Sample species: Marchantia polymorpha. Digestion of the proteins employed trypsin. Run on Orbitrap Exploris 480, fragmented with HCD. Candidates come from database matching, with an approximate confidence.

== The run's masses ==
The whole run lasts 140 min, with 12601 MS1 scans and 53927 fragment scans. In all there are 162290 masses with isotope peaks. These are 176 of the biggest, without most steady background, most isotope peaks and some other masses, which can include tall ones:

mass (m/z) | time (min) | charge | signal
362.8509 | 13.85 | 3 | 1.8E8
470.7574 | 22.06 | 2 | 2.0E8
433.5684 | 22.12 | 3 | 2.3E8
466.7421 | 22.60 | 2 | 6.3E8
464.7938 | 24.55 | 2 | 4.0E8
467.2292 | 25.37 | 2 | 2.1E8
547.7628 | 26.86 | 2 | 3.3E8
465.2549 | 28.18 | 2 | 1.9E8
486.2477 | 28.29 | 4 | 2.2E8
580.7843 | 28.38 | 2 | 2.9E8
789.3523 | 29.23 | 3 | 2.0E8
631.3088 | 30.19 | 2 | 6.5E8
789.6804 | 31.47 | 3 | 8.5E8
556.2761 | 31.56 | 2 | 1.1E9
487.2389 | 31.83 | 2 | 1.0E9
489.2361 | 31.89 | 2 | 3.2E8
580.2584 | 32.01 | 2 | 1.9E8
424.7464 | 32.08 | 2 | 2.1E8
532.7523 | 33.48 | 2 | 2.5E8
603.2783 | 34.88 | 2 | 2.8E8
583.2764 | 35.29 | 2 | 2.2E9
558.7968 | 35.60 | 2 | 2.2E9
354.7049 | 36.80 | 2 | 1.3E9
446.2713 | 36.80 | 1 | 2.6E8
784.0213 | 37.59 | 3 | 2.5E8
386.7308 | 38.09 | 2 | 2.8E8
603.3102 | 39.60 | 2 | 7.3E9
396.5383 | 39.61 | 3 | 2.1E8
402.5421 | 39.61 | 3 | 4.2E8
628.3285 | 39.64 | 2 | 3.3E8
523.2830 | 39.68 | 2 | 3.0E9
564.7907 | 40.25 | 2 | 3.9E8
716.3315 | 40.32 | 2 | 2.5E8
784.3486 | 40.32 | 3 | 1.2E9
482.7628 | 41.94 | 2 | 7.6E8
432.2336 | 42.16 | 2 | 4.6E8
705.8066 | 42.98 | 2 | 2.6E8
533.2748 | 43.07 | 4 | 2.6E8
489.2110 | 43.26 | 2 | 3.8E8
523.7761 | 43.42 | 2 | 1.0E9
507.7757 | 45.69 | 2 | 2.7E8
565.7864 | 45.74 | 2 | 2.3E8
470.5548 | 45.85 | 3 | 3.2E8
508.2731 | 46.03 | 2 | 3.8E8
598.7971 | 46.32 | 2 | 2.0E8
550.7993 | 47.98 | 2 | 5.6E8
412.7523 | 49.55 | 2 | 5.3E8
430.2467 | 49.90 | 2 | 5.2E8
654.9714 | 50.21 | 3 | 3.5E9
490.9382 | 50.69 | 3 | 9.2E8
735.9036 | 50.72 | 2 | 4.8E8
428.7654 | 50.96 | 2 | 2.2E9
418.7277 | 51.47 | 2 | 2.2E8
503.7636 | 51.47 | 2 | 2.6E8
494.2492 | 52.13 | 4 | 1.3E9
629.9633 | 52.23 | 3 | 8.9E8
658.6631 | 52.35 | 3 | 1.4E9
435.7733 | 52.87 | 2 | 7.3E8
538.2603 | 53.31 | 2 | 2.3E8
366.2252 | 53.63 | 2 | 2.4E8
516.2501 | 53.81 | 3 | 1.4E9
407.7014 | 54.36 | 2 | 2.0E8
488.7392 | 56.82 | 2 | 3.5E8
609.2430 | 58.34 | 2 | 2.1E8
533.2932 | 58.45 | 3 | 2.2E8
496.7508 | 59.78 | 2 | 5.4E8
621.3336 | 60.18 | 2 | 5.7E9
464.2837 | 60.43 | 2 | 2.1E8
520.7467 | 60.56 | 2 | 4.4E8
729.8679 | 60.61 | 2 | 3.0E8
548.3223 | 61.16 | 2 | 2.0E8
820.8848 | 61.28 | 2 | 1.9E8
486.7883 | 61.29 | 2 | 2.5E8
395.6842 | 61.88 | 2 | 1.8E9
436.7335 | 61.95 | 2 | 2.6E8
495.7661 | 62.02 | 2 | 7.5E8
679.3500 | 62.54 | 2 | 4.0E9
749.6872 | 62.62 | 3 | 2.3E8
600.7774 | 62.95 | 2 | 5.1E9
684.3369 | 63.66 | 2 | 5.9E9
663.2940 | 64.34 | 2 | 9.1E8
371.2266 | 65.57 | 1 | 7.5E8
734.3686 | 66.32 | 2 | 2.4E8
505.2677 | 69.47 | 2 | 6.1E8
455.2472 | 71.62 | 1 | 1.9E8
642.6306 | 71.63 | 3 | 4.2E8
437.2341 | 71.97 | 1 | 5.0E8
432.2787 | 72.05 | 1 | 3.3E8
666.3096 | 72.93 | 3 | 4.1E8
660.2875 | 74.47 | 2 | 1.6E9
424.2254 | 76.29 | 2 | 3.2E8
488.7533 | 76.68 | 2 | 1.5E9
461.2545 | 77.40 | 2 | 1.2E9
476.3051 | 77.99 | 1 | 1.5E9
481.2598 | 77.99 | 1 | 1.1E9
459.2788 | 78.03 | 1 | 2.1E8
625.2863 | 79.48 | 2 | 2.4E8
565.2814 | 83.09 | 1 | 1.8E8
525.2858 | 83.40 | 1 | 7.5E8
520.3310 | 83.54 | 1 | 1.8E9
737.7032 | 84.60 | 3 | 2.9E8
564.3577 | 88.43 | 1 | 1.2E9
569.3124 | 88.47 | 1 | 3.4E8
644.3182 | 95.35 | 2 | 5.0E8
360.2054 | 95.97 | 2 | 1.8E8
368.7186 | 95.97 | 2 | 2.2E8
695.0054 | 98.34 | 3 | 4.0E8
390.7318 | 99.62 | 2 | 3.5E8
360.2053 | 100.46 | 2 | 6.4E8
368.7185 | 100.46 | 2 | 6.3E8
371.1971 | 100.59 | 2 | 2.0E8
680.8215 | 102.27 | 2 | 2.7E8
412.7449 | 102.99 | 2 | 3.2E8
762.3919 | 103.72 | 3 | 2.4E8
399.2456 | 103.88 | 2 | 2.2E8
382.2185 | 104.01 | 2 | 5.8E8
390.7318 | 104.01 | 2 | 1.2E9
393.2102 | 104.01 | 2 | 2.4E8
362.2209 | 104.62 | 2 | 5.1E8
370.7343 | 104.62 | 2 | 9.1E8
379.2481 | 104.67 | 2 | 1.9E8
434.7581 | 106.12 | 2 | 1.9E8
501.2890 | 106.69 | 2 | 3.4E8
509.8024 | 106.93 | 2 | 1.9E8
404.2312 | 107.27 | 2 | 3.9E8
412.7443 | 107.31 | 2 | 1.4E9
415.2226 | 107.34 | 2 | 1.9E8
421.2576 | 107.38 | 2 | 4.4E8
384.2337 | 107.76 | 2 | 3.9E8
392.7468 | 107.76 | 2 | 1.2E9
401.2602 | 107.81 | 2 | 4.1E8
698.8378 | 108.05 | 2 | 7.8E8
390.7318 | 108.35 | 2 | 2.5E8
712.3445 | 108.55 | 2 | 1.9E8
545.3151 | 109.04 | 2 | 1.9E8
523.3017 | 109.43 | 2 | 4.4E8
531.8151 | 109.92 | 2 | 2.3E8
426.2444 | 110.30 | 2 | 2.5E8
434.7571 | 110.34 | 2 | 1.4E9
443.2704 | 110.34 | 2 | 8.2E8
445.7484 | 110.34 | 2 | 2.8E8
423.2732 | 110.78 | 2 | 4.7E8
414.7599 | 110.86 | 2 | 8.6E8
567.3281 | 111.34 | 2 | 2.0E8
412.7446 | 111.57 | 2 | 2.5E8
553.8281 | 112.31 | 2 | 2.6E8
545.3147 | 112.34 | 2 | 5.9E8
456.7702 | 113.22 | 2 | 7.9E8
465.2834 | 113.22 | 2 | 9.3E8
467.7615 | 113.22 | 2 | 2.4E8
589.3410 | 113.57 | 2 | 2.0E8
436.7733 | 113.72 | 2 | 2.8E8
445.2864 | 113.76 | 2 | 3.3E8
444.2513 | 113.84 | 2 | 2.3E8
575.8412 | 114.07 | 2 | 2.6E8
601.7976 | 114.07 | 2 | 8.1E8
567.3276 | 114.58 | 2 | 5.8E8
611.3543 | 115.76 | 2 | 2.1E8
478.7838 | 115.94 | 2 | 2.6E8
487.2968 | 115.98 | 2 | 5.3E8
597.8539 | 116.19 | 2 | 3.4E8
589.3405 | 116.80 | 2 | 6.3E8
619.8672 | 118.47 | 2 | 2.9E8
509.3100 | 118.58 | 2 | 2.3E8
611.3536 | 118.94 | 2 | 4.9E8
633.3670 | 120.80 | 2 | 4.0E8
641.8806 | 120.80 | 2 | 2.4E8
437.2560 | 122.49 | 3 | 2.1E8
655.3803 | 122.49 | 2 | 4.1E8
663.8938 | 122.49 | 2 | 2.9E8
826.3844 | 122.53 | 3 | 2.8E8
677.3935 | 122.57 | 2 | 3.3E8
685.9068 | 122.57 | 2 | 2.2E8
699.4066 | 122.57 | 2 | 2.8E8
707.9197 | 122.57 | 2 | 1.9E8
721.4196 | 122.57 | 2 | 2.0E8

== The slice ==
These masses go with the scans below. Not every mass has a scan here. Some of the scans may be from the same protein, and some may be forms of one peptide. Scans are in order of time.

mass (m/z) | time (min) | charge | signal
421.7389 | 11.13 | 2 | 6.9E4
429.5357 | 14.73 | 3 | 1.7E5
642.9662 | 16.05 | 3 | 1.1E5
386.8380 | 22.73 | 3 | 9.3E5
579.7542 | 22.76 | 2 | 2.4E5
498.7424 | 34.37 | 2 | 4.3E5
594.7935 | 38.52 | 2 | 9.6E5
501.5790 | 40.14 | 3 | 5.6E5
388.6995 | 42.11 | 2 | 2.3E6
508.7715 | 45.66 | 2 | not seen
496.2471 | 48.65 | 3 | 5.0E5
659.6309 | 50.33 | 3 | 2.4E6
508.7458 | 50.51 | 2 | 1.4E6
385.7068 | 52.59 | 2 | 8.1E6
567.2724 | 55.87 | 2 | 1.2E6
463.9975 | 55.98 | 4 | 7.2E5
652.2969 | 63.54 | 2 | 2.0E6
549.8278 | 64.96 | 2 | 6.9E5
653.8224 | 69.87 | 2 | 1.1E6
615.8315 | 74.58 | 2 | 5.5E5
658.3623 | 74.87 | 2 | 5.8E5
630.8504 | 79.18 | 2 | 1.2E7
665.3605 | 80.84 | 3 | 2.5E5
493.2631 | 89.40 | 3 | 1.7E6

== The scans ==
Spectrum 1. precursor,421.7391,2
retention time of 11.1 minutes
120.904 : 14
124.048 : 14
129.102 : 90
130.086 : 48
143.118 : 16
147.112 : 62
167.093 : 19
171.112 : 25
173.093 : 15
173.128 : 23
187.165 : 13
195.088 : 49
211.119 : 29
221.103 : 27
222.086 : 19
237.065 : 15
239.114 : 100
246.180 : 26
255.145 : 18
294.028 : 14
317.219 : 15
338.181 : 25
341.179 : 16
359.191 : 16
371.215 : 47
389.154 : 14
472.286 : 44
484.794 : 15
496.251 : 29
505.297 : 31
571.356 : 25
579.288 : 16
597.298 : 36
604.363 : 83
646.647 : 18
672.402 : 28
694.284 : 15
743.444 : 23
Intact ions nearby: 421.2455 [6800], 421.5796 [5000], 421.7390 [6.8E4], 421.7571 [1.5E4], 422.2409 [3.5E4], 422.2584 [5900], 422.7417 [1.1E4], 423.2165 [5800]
Proposed sequence: THVSTAVK
Confidence in the match: 0.99
Marked peaks: 129.102 y1-H2O | 130.086 y1-NH3 | 143.118 int AV-CO | 147.112 y1 | 171.112 int AV | 173.093 int TA | 211.119 a2 | 221.103 b2-H2O | 239.114 b2 | 246.180 y2 | 317.219 y3 | 338.181 b3 | 359.191 int VSTA | 371.215 y7^2 | 505.297 y5 | 579.288 b6-H2O | 597.298 b6 | 604.363 y6

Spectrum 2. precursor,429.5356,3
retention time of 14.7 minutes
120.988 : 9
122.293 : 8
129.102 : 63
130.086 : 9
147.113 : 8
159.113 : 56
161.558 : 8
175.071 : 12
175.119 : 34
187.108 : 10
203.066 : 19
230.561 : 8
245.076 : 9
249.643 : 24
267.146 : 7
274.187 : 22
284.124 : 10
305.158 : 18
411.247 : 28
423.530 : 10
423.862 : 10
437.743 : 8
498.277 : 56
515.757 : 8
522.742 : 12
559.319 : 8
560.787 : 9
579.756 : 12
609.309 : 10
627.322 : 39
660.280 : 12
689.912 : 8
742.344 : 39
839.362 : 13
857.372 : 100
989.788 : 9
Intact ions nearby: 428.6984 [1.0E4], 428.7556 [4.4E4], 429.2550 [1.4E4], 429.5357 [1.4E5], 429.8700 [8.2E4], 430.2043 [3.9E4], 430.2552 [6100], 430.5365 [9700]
Proposed sequence: KDSVDDESHVR
Confidence in the match: 0.99
Marked peaks: 159.113 int SV-CO | 175.071 int DS-CO | 175.119 y1 | 187.108 int SV | 203.066 int DS | 245.076 int DE | 249.643 y4^2 | 274.187 y2 | 305.158 y5-H2O^2 | 411.247 y3 | 423.530 precursor-H2O^3 | 423.862 precursor-NH3^3 | 498.277 y4 | 579.756 y10^2 | 609.309 y5-H2O | 627.322 y5 | 660.280 b6 | 742.344 y6 | 839.362 y7-H2O | 857.372 y7

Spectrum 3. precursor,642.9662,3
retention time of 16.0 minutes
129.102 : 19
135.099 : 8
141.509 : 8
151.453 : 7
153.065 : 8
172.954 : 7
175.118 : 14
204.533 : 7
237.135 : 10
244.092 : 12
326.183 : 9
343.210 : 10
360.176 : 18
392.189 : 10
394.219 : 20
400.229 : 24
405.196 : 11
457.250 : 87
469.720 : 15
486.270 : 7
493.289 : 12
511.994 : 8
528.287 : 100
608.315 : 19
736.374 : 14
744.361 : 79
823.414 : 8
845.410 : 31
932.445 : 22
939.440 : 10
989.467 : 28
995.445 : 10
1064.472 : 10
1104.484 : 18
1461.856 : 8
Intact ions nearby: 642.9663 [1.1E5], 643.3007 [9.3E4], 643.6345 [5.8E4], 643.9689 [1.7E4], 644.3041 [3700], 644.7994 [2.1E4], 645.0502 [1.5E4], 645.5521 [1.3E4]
Proposed sequence: KQHVDQSN[+0.9840]GSTTDAGGPAR
Confidence in the match: 0.98
Marked peaks: 175.118 y1 | 237.135 int HV | 244.092 int DQ | 326.183 y3-NH3 | 343.210 y3 | 360.176 b6-NH3^2 | 394.219 b3 | 400.229 y4 | 457.250 y5 | 469.720 b8^2 | 493.289 b4 | 528.287 y6 | 608.315 b5 | 736.374 b6 | 744.361 y8 | 823.414 b7 | 845.410 y9 | 932.445 y10 | 989.467 y11 | 995.445 b9 | 1064.472 b10-H2O | 1104.484 y12

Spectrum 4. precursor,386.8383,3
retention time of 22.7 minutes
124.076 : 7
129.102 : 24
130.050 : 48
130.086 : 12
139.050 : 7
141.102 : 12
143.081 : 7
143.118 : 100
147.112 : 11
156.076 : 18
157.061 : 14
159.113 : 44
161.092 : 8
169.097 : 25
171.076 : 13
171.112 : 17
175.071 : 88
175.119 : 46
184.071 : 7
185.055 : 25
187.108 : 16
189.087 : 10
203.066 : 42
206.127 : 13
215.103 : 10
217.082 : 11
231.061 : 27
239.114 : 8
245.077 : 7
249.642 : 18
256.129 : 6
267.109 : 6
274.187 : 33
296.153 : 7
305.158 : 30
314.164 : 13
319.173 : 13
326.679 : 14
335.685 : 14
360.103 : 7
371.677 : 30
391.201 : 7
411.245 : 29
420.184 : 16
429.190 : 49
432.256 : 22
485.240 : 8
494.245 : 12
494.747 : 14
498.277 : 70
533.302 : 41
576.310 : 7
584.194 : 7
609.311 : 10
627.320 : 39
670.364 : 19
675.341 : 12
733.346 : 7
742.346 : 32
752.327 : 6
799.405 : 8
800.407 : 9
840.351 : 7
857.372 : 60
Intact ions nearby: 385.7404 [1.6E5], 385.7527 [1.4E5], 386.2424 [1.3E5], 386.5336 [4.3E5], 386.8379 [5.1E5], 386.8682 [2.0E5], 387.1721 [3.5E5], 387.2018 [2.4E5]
Compared with scan 2, the neutral mass is about 128.09 Da lighter. The peaks in common include scan 2's y1, y2, y3, y4, y4^2, y5, y6 and y7.
Proposed sequence: DSVDDESHVR
Confidence in the match: 0.99
Marked peaks: 159.113 int SV-CO | 169.097 int SV-H2O | 175.071 a2 | 175.119 y1 | 185.055 b2-H2O | 187.108 int SV | 189.087 int ES-CO | 203.066 b2 | 206.127 y3^2 | 215.103 int VD | 217.082 int ES | 231.061 int DD | 245.077 int DE | 249.642 y4^2 | 274.187 y2 | 305.158 y5-H2O^2 | 314.164 y5^2 | 360.103 int DDE | 371.677 y6^2 | 411.245 y3 | 420.184 y7-H2O^2 | 429.190 y7^2 | 498.277 y4 | 609.311 y5-H2O | 627.320 y5 | 742.346 y6 | 840.351 y7-NH3 | 857.372 y7

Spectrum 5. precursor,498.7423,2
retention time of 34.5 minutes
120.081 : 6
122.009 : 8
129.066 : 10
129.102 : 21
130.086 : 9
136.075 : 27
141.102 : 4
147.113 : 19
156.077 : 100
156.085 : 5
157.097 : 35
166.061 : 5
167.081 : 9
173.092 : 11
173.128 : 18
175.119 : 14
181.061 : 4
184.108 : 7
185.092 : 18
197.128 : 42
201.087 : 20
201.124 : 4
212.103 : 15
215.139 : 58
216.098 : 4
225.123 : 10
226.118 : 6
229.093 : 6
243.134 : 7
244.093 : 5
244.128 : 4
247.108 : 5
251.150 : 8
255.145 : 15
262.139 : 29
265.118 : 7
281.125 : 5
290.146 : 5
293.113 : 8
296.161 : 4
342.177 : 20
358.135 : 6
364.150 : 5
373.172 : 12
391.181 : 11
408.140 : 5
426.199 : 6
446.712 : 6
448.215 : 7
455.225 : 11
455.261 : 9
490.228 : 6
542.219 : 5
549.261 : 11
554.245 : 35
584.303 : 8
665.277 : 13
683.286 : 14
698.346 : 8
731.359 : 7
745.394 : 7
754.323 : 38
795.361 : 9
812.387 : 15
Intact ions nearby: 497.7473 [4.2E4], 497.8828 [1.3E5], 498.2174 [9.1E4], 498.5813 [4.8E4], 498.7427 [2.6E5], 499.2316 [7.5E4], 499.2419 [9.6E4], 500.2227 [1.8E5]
Proposed sequence: unknown

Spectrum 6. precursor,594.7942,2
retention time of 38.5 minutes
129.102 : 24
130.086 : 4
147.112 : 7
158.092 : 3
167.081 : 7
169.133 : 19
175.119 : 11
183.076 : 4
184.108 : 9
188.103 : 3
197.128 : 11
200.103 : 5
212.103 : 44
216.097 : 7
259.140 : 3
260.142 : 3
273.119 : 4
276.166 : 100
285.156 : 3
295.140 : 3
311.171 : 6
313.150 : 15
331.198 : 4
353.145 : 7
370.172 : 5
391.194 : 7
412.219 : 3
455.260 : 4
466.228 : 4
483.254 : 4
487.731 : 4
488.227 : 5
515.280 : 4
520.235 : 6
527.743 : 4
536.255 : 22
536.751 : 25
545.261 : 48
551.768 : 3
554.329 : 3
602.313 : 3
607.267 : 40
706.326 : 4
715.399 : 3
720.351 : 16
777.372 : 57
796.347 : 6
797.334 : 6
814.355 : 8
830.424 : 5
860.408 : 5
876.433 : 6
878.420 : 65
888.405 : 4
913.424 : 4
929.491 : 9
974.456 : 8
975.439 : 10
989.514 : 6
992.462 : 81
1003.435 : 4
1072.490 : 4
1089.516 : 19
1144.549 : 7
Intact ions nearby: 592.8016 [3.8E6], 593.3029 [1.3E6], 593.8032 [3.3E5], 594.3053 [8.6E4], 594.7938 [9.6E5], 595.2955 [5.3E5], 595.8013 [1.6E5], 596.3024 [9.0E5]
Proposed sequence: VPNTGLSEDTR
Confidence in the match: 0.99
Marked peaks: 158.092 y1-NH3 | 169.133 a2 | 175.119 y1 | 184.108 int PN-CO | 188.103 int NT-CO | 197.128 b2 | 212.103 int PN | 216.097 int NT | 259.140 y2-NH3 | 273.119 int NTG | 276.166 y2 | 295.140 int PNT-H2O | 311.171 b3 | 313.150 int PNT | 370.172 int PNTG | 391.194 y3 | 412.219 b4 | 483.254 int PNTGL | 487.731 y9-H2O^2 | 520.235 y4 | 536.255 y10-H2O^2 | 536.751 y10-NH3^2 | 545.261 y10^2 | 607.267 y5 | 720.351 y6 | 777.372 y7 | 860.408 y8-H2O | 878.420 y8 | 913.424 b9 | 974.456 y9-H2O | 975.439 y9-NH3 | 992.462 y9 | 1072.490 y10-NH3 | 1089.516 y10

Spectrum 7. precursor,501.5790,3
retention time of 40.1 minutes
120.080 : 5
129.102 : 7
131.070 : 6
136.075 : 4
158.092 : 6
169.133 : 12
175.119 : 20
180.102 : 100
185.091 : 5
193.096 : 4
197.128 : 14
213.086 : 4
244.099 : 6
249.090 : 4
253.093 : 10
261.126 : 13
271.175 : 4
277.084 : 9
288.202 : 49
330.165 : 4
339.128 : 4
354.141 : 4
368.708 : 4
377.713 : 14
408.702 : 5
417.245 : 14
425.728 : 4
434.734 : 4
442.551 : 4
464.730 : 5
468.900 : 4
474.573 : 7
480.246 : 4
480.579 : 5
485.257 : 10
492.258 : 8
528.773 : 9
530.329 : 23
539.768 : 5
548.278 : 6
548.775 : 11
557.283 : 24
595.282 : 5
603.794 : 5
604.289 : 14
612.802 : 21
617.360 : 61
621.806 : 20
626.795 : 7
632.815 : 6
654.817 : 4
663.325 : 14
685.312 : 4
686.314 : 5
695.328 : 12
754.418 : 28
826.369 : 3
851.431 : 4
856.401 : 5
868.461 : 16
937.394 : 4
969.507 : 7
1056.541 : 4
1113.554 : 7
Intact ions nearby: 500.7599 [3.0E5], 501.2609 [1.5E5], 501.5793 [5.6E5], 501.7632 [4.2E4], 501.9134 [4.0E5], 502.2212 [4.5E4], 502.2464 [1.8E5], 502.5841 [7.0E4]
Proposed sequence: LM[+15.9949]EGSTNHSIELR
Confidence in the match: 0.99
Marked peaks: 158.092 y1-NH3 | 175.119 y1 | 197.128 b2-CH4SO | 249.090 int M[+15.9949]E-CO | 261.126 b2 | 271.175 y2-NH3 | 277.084 int M[+15.9949]E | 288.202 y2 | 330.165 int SIE | 368.708 y6-H2O^2 | 377.713 y6^2 | 417.245 y3 | 425.728 y7-H2O^2 | 434.734 y7^2 | 480.246 precursor-CH4SO^3 | 480.579 precursor-CH4SO^3 iso1 | 485.257 y8^2 | 528.773 y9^2 | 530.329 y4 | 548.278 y10-H2O^2 | 548.775 y10-NH3^2 | 557.283 y10^2 | 612.802 y11-H2O^2 | 617.360 y5 | 621.806 y11^2 | 663.325 y12-CH4SO^2 | 685.312 b7-CH4SO | 686.314 y12-H2O^2 | 695.328 y12^2 | 754.418 y6 | 851.431 y7-NH3 | 868.461 y7 | 969.507 y8 | 1056.541 y9 | 1113.554 y10

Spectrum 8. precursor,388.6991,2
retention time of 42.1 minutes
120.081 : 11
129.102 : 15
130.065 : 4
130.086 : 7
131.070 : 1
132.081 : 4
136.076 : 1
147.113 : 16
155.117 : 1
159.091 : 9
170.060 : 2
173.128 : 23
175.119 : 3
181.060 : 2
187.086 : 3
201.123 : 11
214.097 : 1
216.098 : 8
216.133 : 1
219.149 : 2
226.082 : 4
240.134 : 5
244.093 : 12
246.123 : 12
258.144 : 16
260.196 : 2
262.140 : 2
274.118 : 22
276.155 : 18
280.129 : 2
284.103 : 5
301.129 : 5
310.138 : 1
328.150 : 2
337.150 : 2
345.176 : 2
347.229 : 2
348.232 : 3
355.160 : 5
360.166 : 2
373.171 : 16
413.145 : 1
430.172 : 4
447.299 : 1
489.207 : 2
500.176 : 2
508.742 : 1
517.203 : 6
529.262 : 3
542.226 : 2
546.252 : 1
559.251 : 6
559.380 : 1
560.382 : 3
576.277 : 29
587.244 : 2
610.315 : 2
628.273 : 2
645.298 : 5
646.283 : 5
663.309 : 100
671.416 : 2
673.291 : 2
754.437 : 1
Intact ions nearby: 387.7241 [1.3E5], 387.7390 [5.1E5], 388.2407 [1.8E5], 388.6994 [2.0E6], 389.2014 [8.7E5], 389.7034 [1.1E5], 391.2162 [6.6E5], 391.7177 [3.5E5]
Proposed sequence: LSGWADK
Confidence in the match: 0.85
Next best: ISGWADK - 0.10
Marked peaks, taking the likeliest candidate: 129.102 y1-H2O | 130.086 y1-NH3 | 147.113 y1 | 159.091 Imm-W | 173.128 a2 | 201.123 b2 | 240.134 b3-H2O | 258.144 b3 | 262.140 y2 | 280.129 y5-NH3^2 | 430.172 int GWAD | 559.251 y5-NH3 | 576.277 y5 | 645.298 y6-H2O | 646.283 y6-NH3 | 663.309 y6

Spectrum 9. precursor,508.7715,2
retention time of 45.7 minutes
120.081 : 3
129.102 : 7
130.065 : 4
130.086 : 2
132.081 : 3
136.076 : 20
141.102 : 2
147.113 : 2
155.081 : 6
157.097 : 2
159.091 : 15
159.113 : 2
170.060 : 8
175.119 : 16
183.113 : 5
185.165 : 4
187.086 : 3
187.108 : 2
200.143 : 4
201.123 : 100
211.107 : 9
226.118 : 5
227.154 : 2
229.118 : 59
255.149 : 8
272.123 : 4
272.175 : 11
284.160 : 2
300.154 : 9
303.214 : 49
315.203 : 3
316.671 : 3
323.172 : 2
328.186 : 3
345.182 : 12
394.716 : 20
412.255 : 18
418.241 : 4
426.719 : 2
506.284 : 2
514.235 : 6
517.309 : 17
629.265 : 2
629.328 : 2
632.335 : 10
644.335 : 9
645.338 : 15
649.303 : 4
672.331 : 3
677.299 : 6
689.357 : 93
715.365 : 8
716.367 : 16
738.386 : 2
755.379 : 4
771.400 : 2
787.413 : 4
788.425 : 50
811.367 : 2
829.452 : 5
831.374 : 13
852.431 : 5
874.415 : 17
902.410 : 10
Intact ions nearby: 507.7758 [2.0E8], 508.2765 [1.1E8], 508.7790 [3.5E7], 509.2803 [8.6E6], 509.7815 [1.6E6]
Proposed sequence: DLVGDVDKR
Confidence in the match: 0.99
Marked peaks: 129.102 int VG-CO | 157.097 int VG | 175.119 y1 | 201.123 a2 | 211.107 b2-H2O | 229.118 b2 | 272.123 int VGD | 303.214 y2 | 316.671 y5^2 | 328.186 b3 | 345.182 y6^2 | 394.716 y7^2 | 418.241 y3 | 517.309 y4 | 632.335 y5 | 672.331 y6-NH3 | 689.357 y6 | 771.400 y7-NH3 | 788.425 y7

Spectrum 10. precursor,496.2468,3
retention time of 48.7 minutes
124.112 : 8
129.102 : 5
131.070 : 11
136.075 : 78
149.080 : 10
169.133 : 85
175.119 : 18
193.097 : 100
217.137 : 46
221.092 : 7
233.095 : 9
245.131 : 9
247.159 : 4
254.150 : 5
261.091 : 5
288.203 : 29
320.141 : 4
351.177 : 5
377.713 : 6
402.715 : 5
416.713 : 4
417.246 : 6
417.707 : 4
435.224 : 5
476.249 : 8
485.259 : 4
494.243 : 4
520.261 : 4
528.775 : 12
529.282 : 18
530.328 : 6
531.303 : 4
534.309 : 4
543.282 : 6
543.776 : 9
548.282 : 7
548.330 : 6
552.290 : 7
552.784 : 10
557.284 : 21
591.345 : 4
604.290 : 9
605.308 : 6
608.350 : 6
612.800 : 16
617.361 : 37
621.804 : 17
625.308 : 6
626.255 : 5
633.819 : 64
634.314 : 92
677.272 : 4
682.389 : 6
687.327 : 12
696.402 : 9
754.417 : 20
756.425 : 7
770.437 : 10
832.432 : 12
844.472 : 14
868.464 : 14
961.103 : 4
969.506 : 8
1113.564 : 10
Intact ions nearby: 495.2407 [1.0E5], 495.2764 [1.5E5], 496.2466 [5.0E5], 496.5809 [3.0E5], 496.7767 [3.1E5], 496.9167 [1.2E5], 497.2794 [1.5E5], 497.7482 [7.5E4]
Compared with scan 7, this peptide measures about 16.00 Da lighter. Shared peaks include that scan's y6^2, y7, y8, y8^2, y9^2, y10, y10^2 and y11^2. Shifted by that mass, divided by the ion's charge: that scan's b2 to 245.131, y12^2 to 687.327.
Proposed sequence: LMEGSTNHSIELR
Confidence in the match: 0.99
Marked peaks: 175.119 y1 | 217.137 a2 | 245.131 b2 | 288.203 y2 | 377.713 y6^2 | 417.246 y3 | 476.249 y8-H2O^2 | 485.259 y8^2 | 520.261 y9-NH3^2 | 528.775 y9^2 | 530.328 y4 | 548.282 y10-H2O^2 | 557.284 y10^2 | 612.800 y11-H2O^2 | 617.361 y5 | 621.804 y11^2 | 687.327 y12^2 | 754.417 y6 | 868.464 y7 | 969.506 y8 | 1113.564 y10

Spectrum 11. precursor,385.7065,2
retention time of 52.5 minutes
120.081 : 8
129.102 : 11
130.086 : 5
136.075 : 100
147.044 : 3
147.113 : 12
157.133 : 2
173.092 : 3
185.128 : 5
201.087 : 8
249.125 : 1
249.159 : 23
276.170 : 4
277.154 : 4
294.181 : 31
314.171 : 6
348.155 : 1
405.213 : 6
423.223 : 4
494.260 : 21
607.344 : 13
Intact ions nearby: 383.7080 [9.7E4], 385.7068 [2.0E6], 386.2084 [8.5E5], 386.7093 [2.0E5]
Proposed sequence: none found

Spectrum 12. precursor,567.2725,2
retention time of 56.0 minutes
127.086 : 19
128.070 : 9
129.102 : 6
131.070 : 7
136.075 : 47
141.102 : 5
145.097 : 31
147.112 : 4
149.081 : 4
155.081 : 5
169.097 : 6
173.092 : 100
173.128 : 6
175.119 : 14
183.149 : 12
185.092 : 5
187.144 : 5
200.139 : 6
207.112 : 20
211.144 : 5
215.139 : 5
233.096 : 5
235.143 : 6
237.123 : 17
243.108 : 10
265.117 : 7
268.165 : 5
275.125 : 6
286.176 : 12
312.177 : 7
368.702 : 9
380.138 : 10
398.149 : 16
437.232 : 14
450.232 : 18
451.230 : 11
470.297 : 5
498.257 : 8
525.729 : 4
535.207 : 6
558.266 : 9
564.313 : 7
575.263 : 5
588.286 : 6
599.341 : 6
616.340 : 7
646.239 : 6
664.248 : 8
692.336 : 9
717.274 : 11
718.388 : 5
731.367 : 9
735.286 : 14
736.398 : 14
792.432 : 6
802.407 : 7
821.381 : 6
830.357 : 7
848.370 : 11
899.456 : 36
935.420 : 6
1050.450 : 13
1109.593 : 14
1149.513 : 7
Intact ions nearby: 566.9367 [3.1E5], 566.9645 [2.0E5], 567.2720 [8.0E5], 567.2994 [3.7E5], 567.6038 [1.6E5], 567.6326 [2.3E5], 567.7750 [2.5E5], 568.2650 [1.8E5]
Proposed sequence: unidentified

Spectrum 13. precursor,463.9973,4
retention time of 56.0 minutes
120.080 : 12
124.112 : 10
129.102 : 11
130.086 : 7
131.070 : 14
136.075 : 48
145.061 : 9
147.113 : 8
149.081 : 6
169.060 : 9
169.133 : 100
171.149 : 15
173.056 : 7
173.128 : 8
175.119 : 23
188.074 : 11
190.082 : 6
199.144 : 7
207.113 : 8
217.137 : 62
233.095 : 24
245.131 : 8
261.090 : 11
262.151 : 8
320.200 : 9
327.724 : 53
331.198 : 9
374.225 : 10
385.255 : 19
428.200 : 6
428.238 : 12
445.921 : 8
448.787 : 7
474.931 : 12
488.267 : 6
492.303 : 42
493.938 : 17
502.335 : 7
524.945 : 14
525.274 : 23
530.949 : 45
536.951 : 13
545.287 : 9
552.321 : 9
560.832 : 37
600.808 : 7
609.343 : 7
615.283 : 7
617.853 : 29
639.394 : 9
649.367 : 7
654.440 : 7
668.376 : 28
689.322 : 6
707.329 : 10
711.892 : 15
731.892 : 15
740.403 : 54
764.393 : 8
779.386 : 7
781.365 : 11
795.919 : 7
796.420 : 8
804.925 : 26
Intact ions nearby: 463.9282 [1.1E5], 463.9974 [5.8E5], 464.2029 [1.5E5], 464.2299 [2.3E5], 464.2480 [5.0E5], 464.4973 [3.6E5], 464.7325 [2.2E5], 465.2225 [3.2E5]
Relative to scan 10, this peptide measures about 366.24 Da heavier. Recurring here: that scan's b2 and y1. Shifted by that mass, divided by the ion's charge: that scan's y2 to 654.440 (y5 here), y6^2 to 560.832 (y9^2 here), y8^2 to 668.376 (y11^2 here), y9^2 to 711.892 (y12^2 here), y10^2 to 740.403 (y13^2 here).
Proposed sequence: LMEGSTNHSIELRPLR
Confidence in the match: 0.99
Marked peaks: 145.061 int GS | 175.119 y1 | 217.137 a2 | 233.095 int ME-CO | 245.131 b2 | 261.090 int ME | 327.724 y5^2 | 374.225 y9^3 | 385.255 y3 | 445.921 y11^3 | 448.787 y7^2 | 474.931 y12^3 | 492.303 y8^2 | 493.938 y13^3 | 536.951 y14^3 | 552.321 y9-NH3^2 | 560.832 y9^2 | 609.343 y10-NH3^2 | 617.853 y10^2 | 654.440 y5 | 668.376 y11^2 | 711.892 y12^2 | 731.892 y13-NH3^2 | 740.403 y13^2 | 795.919 y14-H2O^2 | 796.420 y14-H2O^2 iso1 | 804.925 y14^2

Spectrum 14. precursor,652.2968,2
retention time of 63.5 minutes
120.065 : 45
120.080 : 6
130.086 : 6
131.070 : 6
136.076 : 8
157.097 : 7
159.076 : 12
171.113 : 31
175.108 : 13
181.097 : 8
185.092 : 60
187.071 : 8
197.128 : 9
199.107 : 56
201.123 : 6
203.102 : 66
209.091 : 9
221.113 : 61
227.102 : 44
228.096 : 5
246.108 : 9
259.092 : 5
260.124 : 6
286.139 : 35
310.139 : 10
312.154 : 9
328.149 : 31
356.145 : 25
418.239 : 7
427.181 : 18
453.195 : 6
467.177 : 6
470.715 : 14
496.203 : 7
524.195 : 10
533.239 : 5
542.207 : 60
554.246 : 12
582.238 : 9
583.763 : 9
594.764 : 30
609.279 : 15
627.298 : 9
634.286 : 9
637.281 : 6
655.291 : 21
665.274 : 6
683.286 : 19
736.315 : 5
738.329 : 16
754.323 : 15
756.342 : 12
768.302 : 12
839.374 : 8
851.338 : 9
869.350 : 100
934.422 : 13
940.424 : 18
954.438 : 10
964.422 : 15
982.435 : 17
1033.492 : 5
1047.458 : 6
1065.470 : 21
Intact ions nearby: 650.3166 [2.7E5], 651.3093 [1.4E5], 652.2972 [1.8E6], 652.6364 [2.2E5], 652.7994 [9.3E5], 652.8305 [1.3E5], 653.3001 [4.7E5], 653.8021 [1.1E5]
Proposed sequence: TPEPEEADLTTT
Confidence in the match: 0.99
Marked peaks: 120.065 y1 | 159.076 int AD-CO | 171.113 a2 | 181.097 b2-H2O | 187.071 int AD | 199.107 b2 | 203.102 y2-H2O | 209.091 int PE-H2O | 221.113 y2 | 227.102 int PE | 259.092 int EE | 310.139 b3-H2O | 328.149 b3 | 356.145 int EPE | 427.181 int PEEA | 453.195 int PEPE | 542.207 int PEEAD | 554.246 b5 | 582.238 int PEPEE | 655.291 a6 | 665.274 b6-H2O | 683.286 b6 | 736.315 b7-H2O | 754.323 b7 | 851.338 b8-H2O | 869.350 b8 | 954.438 a9 | 964.422 b9-H2O | 982.435 b9 | 1065.470 b10-H2O

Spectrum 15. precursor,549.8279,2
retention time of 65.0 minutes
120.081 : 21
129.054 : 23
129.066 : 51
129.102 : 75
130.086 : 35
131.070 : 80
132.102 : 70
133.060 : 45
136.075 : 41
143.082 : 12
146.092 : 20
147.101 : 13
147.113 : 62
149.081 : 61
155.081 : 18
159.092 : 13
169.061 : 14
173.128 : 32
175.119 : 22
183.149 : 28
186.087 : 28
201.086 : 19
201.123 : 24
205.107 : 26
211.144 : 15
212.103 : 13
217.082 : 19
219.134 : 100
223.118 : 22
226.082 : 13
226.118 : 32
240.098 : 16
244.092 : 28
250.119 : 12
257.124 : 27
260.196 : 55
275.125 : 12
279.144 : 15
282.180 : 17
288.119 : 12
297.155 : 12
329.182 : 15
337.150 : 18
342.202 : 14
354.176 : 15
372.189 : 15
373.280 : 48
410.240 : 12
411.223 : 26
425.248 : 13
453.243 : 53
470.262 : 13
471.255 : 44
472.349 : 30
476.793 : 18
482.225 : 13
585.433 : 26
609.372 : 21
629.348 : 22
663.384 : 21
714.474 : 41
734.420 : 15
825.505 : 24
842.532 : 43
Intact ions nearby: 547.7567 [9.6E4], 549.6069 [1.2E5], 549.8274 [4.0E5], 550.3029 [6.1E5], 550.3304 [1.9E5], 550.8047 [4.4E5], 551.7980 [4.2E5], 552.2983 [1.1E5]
Proposed sequence: AGQQELVILK
Confidence in the match: 0.99
Marked peaks: 129.066 b2 | 129.102 y1-H2O | 130.086 y1-NH3 | 147.113 y1 | 240.098 b3-NH3 | 257.124 b3 | 260.196 y2 | 342.202 int ELV | 373.280 y3 | 470.262 int QELV | 472.349 y4 | 476.793 y8-H2O^2 | 585.433 y5 | 714.474 y6 | 825.505 y7-NH3 | 842.532 y7

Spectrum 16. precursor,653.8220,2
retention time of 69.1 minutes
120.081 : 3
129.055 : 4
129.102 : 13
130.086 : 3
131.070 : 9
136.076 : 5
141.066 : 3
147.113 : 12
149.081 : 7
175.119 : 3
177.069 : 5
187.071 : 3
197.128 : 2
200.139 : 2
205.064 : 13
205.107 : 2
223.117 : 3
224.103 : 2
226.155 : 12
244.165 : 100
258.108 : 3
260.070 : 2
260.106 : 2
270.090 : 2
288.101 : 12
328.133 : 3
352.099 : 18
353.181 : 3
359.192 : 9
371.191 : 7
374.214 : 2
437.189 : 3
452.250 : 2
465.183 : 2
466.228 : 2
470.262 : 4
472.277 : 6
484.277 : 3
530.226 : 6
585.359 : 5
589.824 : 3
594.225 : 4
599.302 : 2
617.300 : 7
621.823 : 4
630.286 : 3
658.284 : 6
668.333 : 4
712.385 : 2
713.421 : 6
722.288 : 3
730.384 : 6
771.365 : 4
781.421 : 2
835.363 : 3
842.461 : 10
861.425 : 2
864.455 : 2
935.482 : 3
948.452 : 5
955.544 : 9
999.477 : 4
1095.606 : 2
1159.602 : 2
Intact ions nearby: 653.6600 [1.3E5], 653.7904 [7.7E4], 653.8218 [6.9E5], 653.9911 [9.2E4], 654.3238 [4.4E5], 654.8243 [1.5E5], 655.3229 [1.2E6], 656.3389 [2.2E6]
Proposed sequence: M[+15.9949]GM[+15.9949]LEQIIDPK
Confidence in the match: 0.99
Marked peaks: 129.102 y1-H2O | 130.086 y1-NH3 | 141.066 b2-CH4SO | 147.113 y1 | 177.069 a2 | 205.064 b2 | 226.155 y2-H2O | 244.165 y2 | 258.108 int EQ | 288.101 b3-CH4SO | 352.099 b3 | 353.181 int LEQ-H2O | 359.192 y3 | 371.191 int LEQ | 437.189 a4 | 465.183 b4 | 470.262 int QIID | 472.277 y4 | 484.277 int LEQI | 530.226 b5-CH4SO | 585.359 y5 | 594.225 b5 | 621.823 precursor-CH4SO^2 | 658.284 b6-CH4SO | 713.421 y6 | 722.288 b6 | 771.365 b7-CH4SO | 835.363 b7 | 842.461 y7 | 948.452 b8 | 955.544 y8 | 999.477 b9-CH4SO | 1095.606 y10-CH4SO | 1159.602 y10

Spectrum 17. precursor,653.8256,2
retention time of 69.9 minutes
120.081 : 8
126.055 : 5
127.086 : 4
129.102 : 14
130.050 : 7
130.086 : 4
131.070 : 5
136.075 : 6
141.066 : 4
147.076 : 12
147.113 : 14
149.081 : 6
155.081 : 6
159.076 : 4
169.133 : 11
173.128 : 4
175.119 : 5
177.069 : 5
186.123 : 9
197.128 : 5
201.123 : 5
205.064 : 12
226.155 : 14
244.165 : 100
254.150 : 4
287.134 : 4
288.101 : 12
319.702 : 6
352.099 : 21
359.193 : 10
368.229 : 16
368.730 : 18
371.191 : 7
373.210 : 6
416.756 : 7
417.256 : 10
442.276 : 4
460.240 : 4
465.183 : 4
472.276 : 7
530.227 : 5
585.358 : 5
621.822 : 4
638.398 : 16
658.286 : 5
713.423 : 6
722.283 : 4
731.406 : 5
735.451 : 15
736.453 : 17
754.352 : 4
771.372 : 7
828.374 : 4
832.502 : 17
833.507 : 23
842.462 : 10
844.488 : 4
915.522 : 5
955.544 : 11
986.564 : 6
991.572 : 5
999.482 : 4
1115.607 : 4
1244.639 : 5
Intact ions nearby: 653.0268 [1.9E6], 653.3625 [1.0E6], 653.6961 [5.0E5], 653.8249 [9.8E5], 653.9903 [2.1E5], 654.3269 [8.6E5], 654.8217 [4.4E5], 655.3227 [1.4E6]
Same precursor as scan 16. Recurring here: scan 16's y1, y2, y3, y4, y5, y6, y7 and y8.
Proposed sequence: M[+15.9949]GM[+15.9949]LEQIIDPK
Confidence in the match: 0.90
Marked peaks: 129.102 y1-H2O | 130.086 y1-NH3 | 141.066 b2-CH4SO | 147.113 y1 | 177.069 a2 | 205.064 b2 | 226.155 y2-H2O | 244.165 y2 | 288.101 b3-CH4SO | 352.099 b3 | 359.193 y3 | 371.191 int LEQ | 465.183 b4 | 472.276 y4 | 530.227 b5-CH4SO | 585.358 y5 | 621.822 precursor-CH4SO^2 | 658.286 b6-CH4SO | 713.423 y6 | 722.283 b6 | 771.372 b7-CH4SO | 842.462 y7 | 955.544 y8 | 999.482 b9-CH4SO
Probably co-isolated: LSEEDAAEEAALKEEAVR/3 at m/z 653.99, with 175.119 y1 | 201.123 b2 | 731.406 y6 | 844.488 y7 | 915.522 y8 | 986.564 y9 | 1115.607 y10 | 1244.639 y11

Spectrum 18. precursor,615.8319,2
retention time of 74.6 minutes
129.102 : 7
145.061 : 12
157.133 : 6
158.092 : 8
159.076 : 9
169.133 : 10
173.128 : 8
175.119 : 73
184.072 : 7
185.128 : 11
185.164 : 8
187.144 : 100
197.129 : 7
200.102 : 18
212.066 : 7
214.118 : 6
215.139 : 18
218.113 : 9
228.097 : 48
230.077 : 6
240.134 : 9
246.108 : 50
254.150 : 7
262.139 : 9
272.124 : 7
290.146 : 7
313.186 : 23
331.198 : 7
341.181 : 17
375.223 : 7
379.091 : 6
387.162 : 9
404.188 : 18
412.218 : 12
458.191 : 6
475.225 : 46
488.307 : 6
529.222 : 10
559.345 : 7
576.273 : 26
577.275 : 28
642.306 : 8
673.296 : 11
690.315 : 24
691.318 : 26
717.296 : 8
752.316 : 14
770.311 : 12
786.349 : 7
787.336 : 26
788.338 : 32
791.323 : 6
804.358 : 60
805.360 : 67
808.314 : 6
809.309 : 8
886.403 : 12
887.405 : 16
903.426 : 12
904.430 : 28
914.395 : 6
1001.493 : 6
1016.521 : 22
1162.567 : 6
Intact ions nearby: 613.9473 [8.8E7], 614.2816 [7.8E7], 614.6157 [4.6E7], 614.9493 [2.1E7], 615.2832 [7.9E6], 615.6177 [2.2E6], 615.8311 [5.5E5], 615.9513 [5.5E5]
Proposed sequence: TIDNDIAIIDK
Confidence in the match: 0.99
Marked peaks: 129.102 y1-H2O | 187.144 a2 | 197.129 b2-H2O | 215.139 b2 | 262.139 y2 | 375.223 y3 | 488.307 y4 | 559.345 y5 | 1016.521 y9

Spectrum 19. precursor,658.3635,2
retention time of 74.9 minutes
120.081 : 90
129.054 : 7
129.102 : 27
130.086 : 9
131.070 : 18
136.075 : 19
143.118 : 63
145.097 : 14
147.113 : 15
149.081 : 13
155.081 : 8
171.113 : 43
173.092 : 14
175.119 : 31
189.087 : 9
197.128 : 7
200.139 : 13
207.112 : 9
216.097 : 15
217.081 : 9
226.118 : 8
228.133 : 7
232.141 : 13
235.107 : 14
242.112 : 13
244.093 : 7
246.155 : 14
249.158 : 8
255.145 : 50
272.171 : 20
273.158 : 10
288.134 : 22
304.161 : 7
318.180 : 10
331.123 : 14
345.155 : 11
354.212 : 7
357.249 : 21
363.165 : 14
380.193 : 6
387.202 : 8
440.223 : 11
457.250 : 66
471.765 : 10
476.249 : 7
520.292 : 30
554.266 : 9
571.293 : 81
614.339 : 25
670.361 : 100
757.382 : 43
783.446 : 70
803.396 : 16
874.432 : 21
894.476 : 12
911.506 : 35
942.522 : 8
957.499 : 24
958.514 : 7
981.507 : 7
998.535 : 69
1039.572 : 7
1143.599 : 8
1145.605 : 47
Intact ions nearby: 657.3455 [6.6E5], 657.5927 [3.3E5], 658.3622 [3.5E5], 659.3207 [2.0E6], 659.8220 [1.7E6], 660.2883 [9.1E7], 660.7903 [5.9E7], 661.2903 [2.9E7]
Proposed sequence: AVFSQLVNPQGR
Confidence in the match: 0.90
Marked peaks: 120.081 Imm-F | 143.118 a2 | 171.113 b2 | 175.119 y1 | 207.112 int FS-CO | 216.097 int SQ | 226.118 int PQ | 232.141 y2 | 235.107 int FS | 318.180 b3 | 345.155 int FSQ-H2O | 363.165 int FSQ | 387.202 b4-H2O | 440.223 y4-NH3 | 457.250 y4 | 476.249 int FSQL | 554.266 y5-NH3 | 571.293 y5 | 670.361 y6 | 783.446 y7 | 894.476 y8-NH3 | 911.506 y8 | 981.507 y9-NH3 | 998.535 y9 | 1145.605 y10

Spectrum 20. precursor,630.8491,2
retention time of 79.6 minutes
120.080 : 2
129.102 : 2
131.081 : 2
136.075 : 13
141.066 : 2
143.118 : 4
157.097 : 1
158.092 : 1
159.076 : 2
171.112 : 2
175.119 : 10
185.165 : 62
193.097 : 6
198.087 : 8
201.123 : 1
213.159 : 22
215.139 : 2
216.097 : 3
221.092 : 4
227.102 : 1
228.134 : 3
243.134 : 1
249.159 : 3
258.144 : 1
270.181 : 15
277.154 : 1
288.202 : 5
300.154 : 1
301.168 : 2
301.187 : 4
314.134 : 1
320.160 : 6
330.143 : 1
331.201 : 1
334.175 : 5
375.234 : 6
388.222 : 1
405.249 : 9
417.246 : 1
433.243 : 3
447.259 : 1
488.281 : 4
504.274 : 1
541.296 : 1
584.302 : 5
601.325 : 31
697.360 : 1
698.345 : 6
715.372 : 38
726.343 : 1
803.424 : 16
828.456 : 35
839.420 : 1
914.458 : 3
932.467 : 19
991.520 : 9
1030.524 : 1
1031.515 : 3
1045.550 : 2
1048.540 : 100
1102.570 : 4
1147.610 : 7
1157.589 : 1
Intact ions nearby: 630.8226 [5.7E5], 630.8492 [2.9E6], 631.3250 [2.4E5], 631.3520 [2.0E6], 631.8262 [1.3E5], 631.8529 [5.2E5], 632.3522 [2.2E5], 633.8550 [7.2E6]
Proposed sequence: LVGYINPESLR
Confidence in the match: 0.99
Marked peaks: 129.102 int VG-CO | 136.075 Imm-Y | 157.097 int VG | 158.092 y1-NH3 | 175.119 y1 | 185.165 a2 | 193.097 int GY-CO | 201.123 int SL | 213.159 b2 | 221.092 int GY | 227.102 int PE | 228.134 int IN | 249.159 int YI-CO | 270.181 b3 | 277.154 int YI | 288.202 y2 | 301.168 y5^2 | 314.134 int PES | 320.160 int VGY | 334.175 int GYI | 375.234 y3 | 405.249 a4 | 433.243 b4 | 504.274 y4 | 584.302 y5-NH3 | 601.325 y5 | 697.360 y6-H2O | 698.345 y6-NH3 | 715.372 y6 | 828.456 y7 | 991.520 y8 | 1030.524 y9-H2O | 1031.515 y9-NH3 | 1048.540 y9 | 1147.610 y10

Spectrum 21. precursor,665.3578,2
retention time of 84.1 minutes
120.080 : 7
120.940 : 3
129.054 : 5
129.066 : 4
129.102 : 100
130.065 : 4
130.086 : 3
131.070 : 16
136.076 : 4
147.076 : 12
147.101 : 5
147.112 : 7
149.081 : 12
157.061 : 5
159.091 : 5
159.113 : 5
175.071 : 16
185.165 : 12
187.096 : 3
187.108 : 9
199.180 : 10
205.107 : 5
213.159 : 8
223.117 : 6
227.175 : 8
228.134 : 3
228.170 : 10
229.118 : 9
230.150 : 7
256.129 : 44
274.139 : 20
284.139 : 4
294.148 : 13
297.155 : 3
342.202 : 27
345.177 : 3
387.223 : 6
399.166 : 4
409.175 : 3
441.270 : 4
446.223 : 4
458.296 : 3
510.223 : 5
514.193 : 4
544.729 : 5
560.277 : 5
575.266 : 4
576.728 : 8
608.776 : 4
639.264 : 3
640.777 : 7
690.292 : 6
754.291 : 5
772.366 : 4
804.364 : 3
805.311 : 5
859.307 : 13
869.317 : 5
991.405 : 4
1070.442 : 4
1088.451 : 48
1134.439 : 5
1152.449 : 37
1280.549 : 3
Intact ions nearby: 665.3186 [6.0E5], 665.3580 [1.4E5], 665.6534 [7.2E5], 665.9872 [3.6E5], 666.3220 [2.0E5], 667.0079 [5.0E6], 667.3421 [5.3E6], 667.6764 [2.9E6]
Proposed sequence: not identified
Several fragments fit a peptide of similar m/z: SSVLLDVKPWDDETDM[+15.9949]K/3 at m/z 665.32, with 147.112 y1 | 175.071 b2 | 274.139 b3 | 294.148 y2 | 387.223 b4 | 409.175 y3 | 510.223 y4 | 639.264 y5 | 754.291 y6 | 869.317 y7 | 1152.449 y9 | 1280.549 y10

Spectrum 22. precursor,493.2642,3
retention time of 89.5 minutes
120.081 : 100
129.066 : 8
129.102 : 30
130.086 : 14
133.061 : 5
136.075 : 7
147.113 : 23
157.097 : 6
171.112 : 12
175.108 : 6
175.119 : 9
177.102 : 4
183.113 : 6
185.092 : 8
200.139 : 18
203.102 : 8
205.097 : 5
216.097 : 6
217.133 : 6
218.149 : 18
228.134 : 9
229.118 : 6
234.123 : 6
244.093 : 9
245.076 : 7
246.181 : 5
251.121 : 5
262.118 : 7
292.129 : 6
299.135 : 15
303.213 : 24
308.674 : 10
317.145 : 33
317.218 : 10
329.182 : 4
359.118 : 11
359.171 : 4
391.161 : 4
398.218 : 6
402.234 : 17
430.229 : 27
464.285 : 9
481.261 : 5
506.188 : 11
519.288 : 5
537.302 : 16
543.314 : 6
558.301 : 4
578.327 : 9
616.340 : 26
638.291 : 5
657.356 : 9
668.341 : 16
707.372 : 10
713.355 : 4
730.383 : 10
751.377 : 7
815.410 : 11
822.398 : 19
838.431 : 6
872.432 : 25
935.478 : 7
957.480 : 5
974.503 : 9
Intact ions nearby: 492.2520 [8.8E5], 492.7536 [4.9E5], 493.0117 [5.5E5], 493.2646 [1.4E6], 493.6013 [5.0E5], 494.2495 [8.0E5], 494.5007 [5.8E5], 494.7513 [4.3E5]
Proposed sequence: TTNILLDENFVAK
Confidence in the match: 0.90
Marked peaks: 120.081 Imm-F | 129.102 y1-H2O | 130.086 y1-NH3 | 147.113 y1 | 171.112 int VA | 175.108 a2 | 185.092 b2-H2O | 200.139 y2-H2O | 203.102 b2 | 216.097 int TN | 218.149 y2 | 229.118 int LD | 234.123 int NF-CO | 244.093 int EN | 245.076 int DE | 262.118 int NF | 299.135 b3-H2O | 317.145 b3 | 317.218 y3 | 329.182 int TNI | 359.118 int DEN | 391.161 int ENF | 402.234 a4 | 430.229 b4 | 464.285 y4 | 506.188 int DENF | 543.314 b5 | 578.327 y5 | 707.372 y6 | 822.398 y7 | 935.478 y8
Probably co-isolated: AGVQEIHFLPFNPTDKR/4 at m/z 493.01, with 129.066 b2 | 175.119 y1 | 228.134 b3 | 303.213 y2 | 519.288 y4 | 616.340 y5 | 730.383 y6 | 974.503 y8

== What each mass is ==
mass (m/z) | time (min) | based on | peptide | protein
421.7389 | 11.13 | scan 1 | THVSTAVK | Protein kinase domain-containing protein (A0A176VEG7)
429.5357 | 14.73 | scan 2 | KDSVDDESHVR | Serine/threonine-protein kinase PRP4 homolog (A0A176WNW4)
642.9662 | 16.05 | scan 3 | KQHVDQSN[+0.9840]GSTTDAGGPAR | Serine/threonine-protein kinase PRP4 homolog (A0A176WNW4)
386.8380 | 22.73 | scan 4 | DSVDDESHVR | Serine/threonine-protein kinase PRP4 homolog (A0A176WNW4)
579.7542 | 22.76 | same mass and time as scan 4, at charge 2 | DSVDDESHVR | Serine/threonine-protein kinase PRP4 homolog (A0A176WNW4)
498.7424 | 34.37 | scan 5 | unknown | -
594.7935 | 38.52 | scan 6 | VPNTGLSEDTR | PRONE domain-containing protein (A0A176WSJ4)
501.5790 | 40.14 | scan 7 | LM[+15.9949]EGSTNHSIELR | Protein kinase domain-containing protein (A0A176VEG7)
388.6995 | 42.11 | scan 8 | LSGWADK | Uncharacterized protein (A0AAF6B0F9)
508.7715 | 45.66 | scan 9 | DLVGDVDKR | PRONE domain-containing protein (A0A176WSJ4)
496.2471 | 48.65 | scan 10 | LMEGSTNHSIELR | Protein kinase domain-containing protein (A0A176VEG7)
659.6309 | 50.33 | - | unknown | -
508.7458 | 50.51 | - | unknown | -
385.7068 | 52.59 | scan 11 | unknown | -
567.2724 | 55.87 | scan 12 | unknown | -
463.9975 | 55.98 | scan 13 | LMEGSTNHSIELRPLR | Protein kinase domain-containing protein (A0A176VEG7)
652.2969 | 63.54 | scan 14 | TPEPEEADLTTT | Protein kinase domain-containing protein (A0A176VEG7)
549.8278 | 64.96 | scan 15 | AGQQELVILK | Serine/threonine-protein kinase PRP4 homolog (A0A176WNW4)
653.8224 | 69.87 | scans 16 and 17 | M[+15.9949]GM[+15.9949]LEQIIDPK | Protein kinase domain-containing protein (A0A176VEG7)
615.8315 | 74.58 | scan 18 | TIDNDIAIIDK | PFK
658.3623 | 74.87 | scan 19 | AVFSQLVNPQGR | Protein kinase domain-containing protein (A0A176VEG7)
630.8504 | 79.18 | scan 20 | LVGYINPESLR | Protein kinase domain-containing protein (A0A176VEG7)
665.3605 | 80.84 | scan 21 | unknown | -
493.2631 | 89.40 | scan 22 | TTNILLDENFVAK | Protein kinase domain-containing protein (A0A176VEG7)

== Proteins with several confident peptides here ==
- Scans 1, 7, 10, 13, 14, 16, 17, 19, 20 and 22: 8 peptides of Protein kinase domain-containing protein (AXG93_406s1640, A0A176VEG7). These scans cover residues 681-693, 709-716, 776-797, 839-866 and 883-894 of its 958 residues.
- Scans 2, 3, 4 and 15: 4 peptides of Serine/threonine-protein kinase PRP4 homolog (AXG93_2528s1730, A0A176WNW4). These scans cover residues 170-180, 835-853 and 994-1003 of its 1372 residues.
- Scans 6 and 9: 2 peptides of PRONE domain-containing protein (AXG93_2841s1150, A0A176WSJ4). These scans cover residues 294-304 and 424-432 of its 626 residues.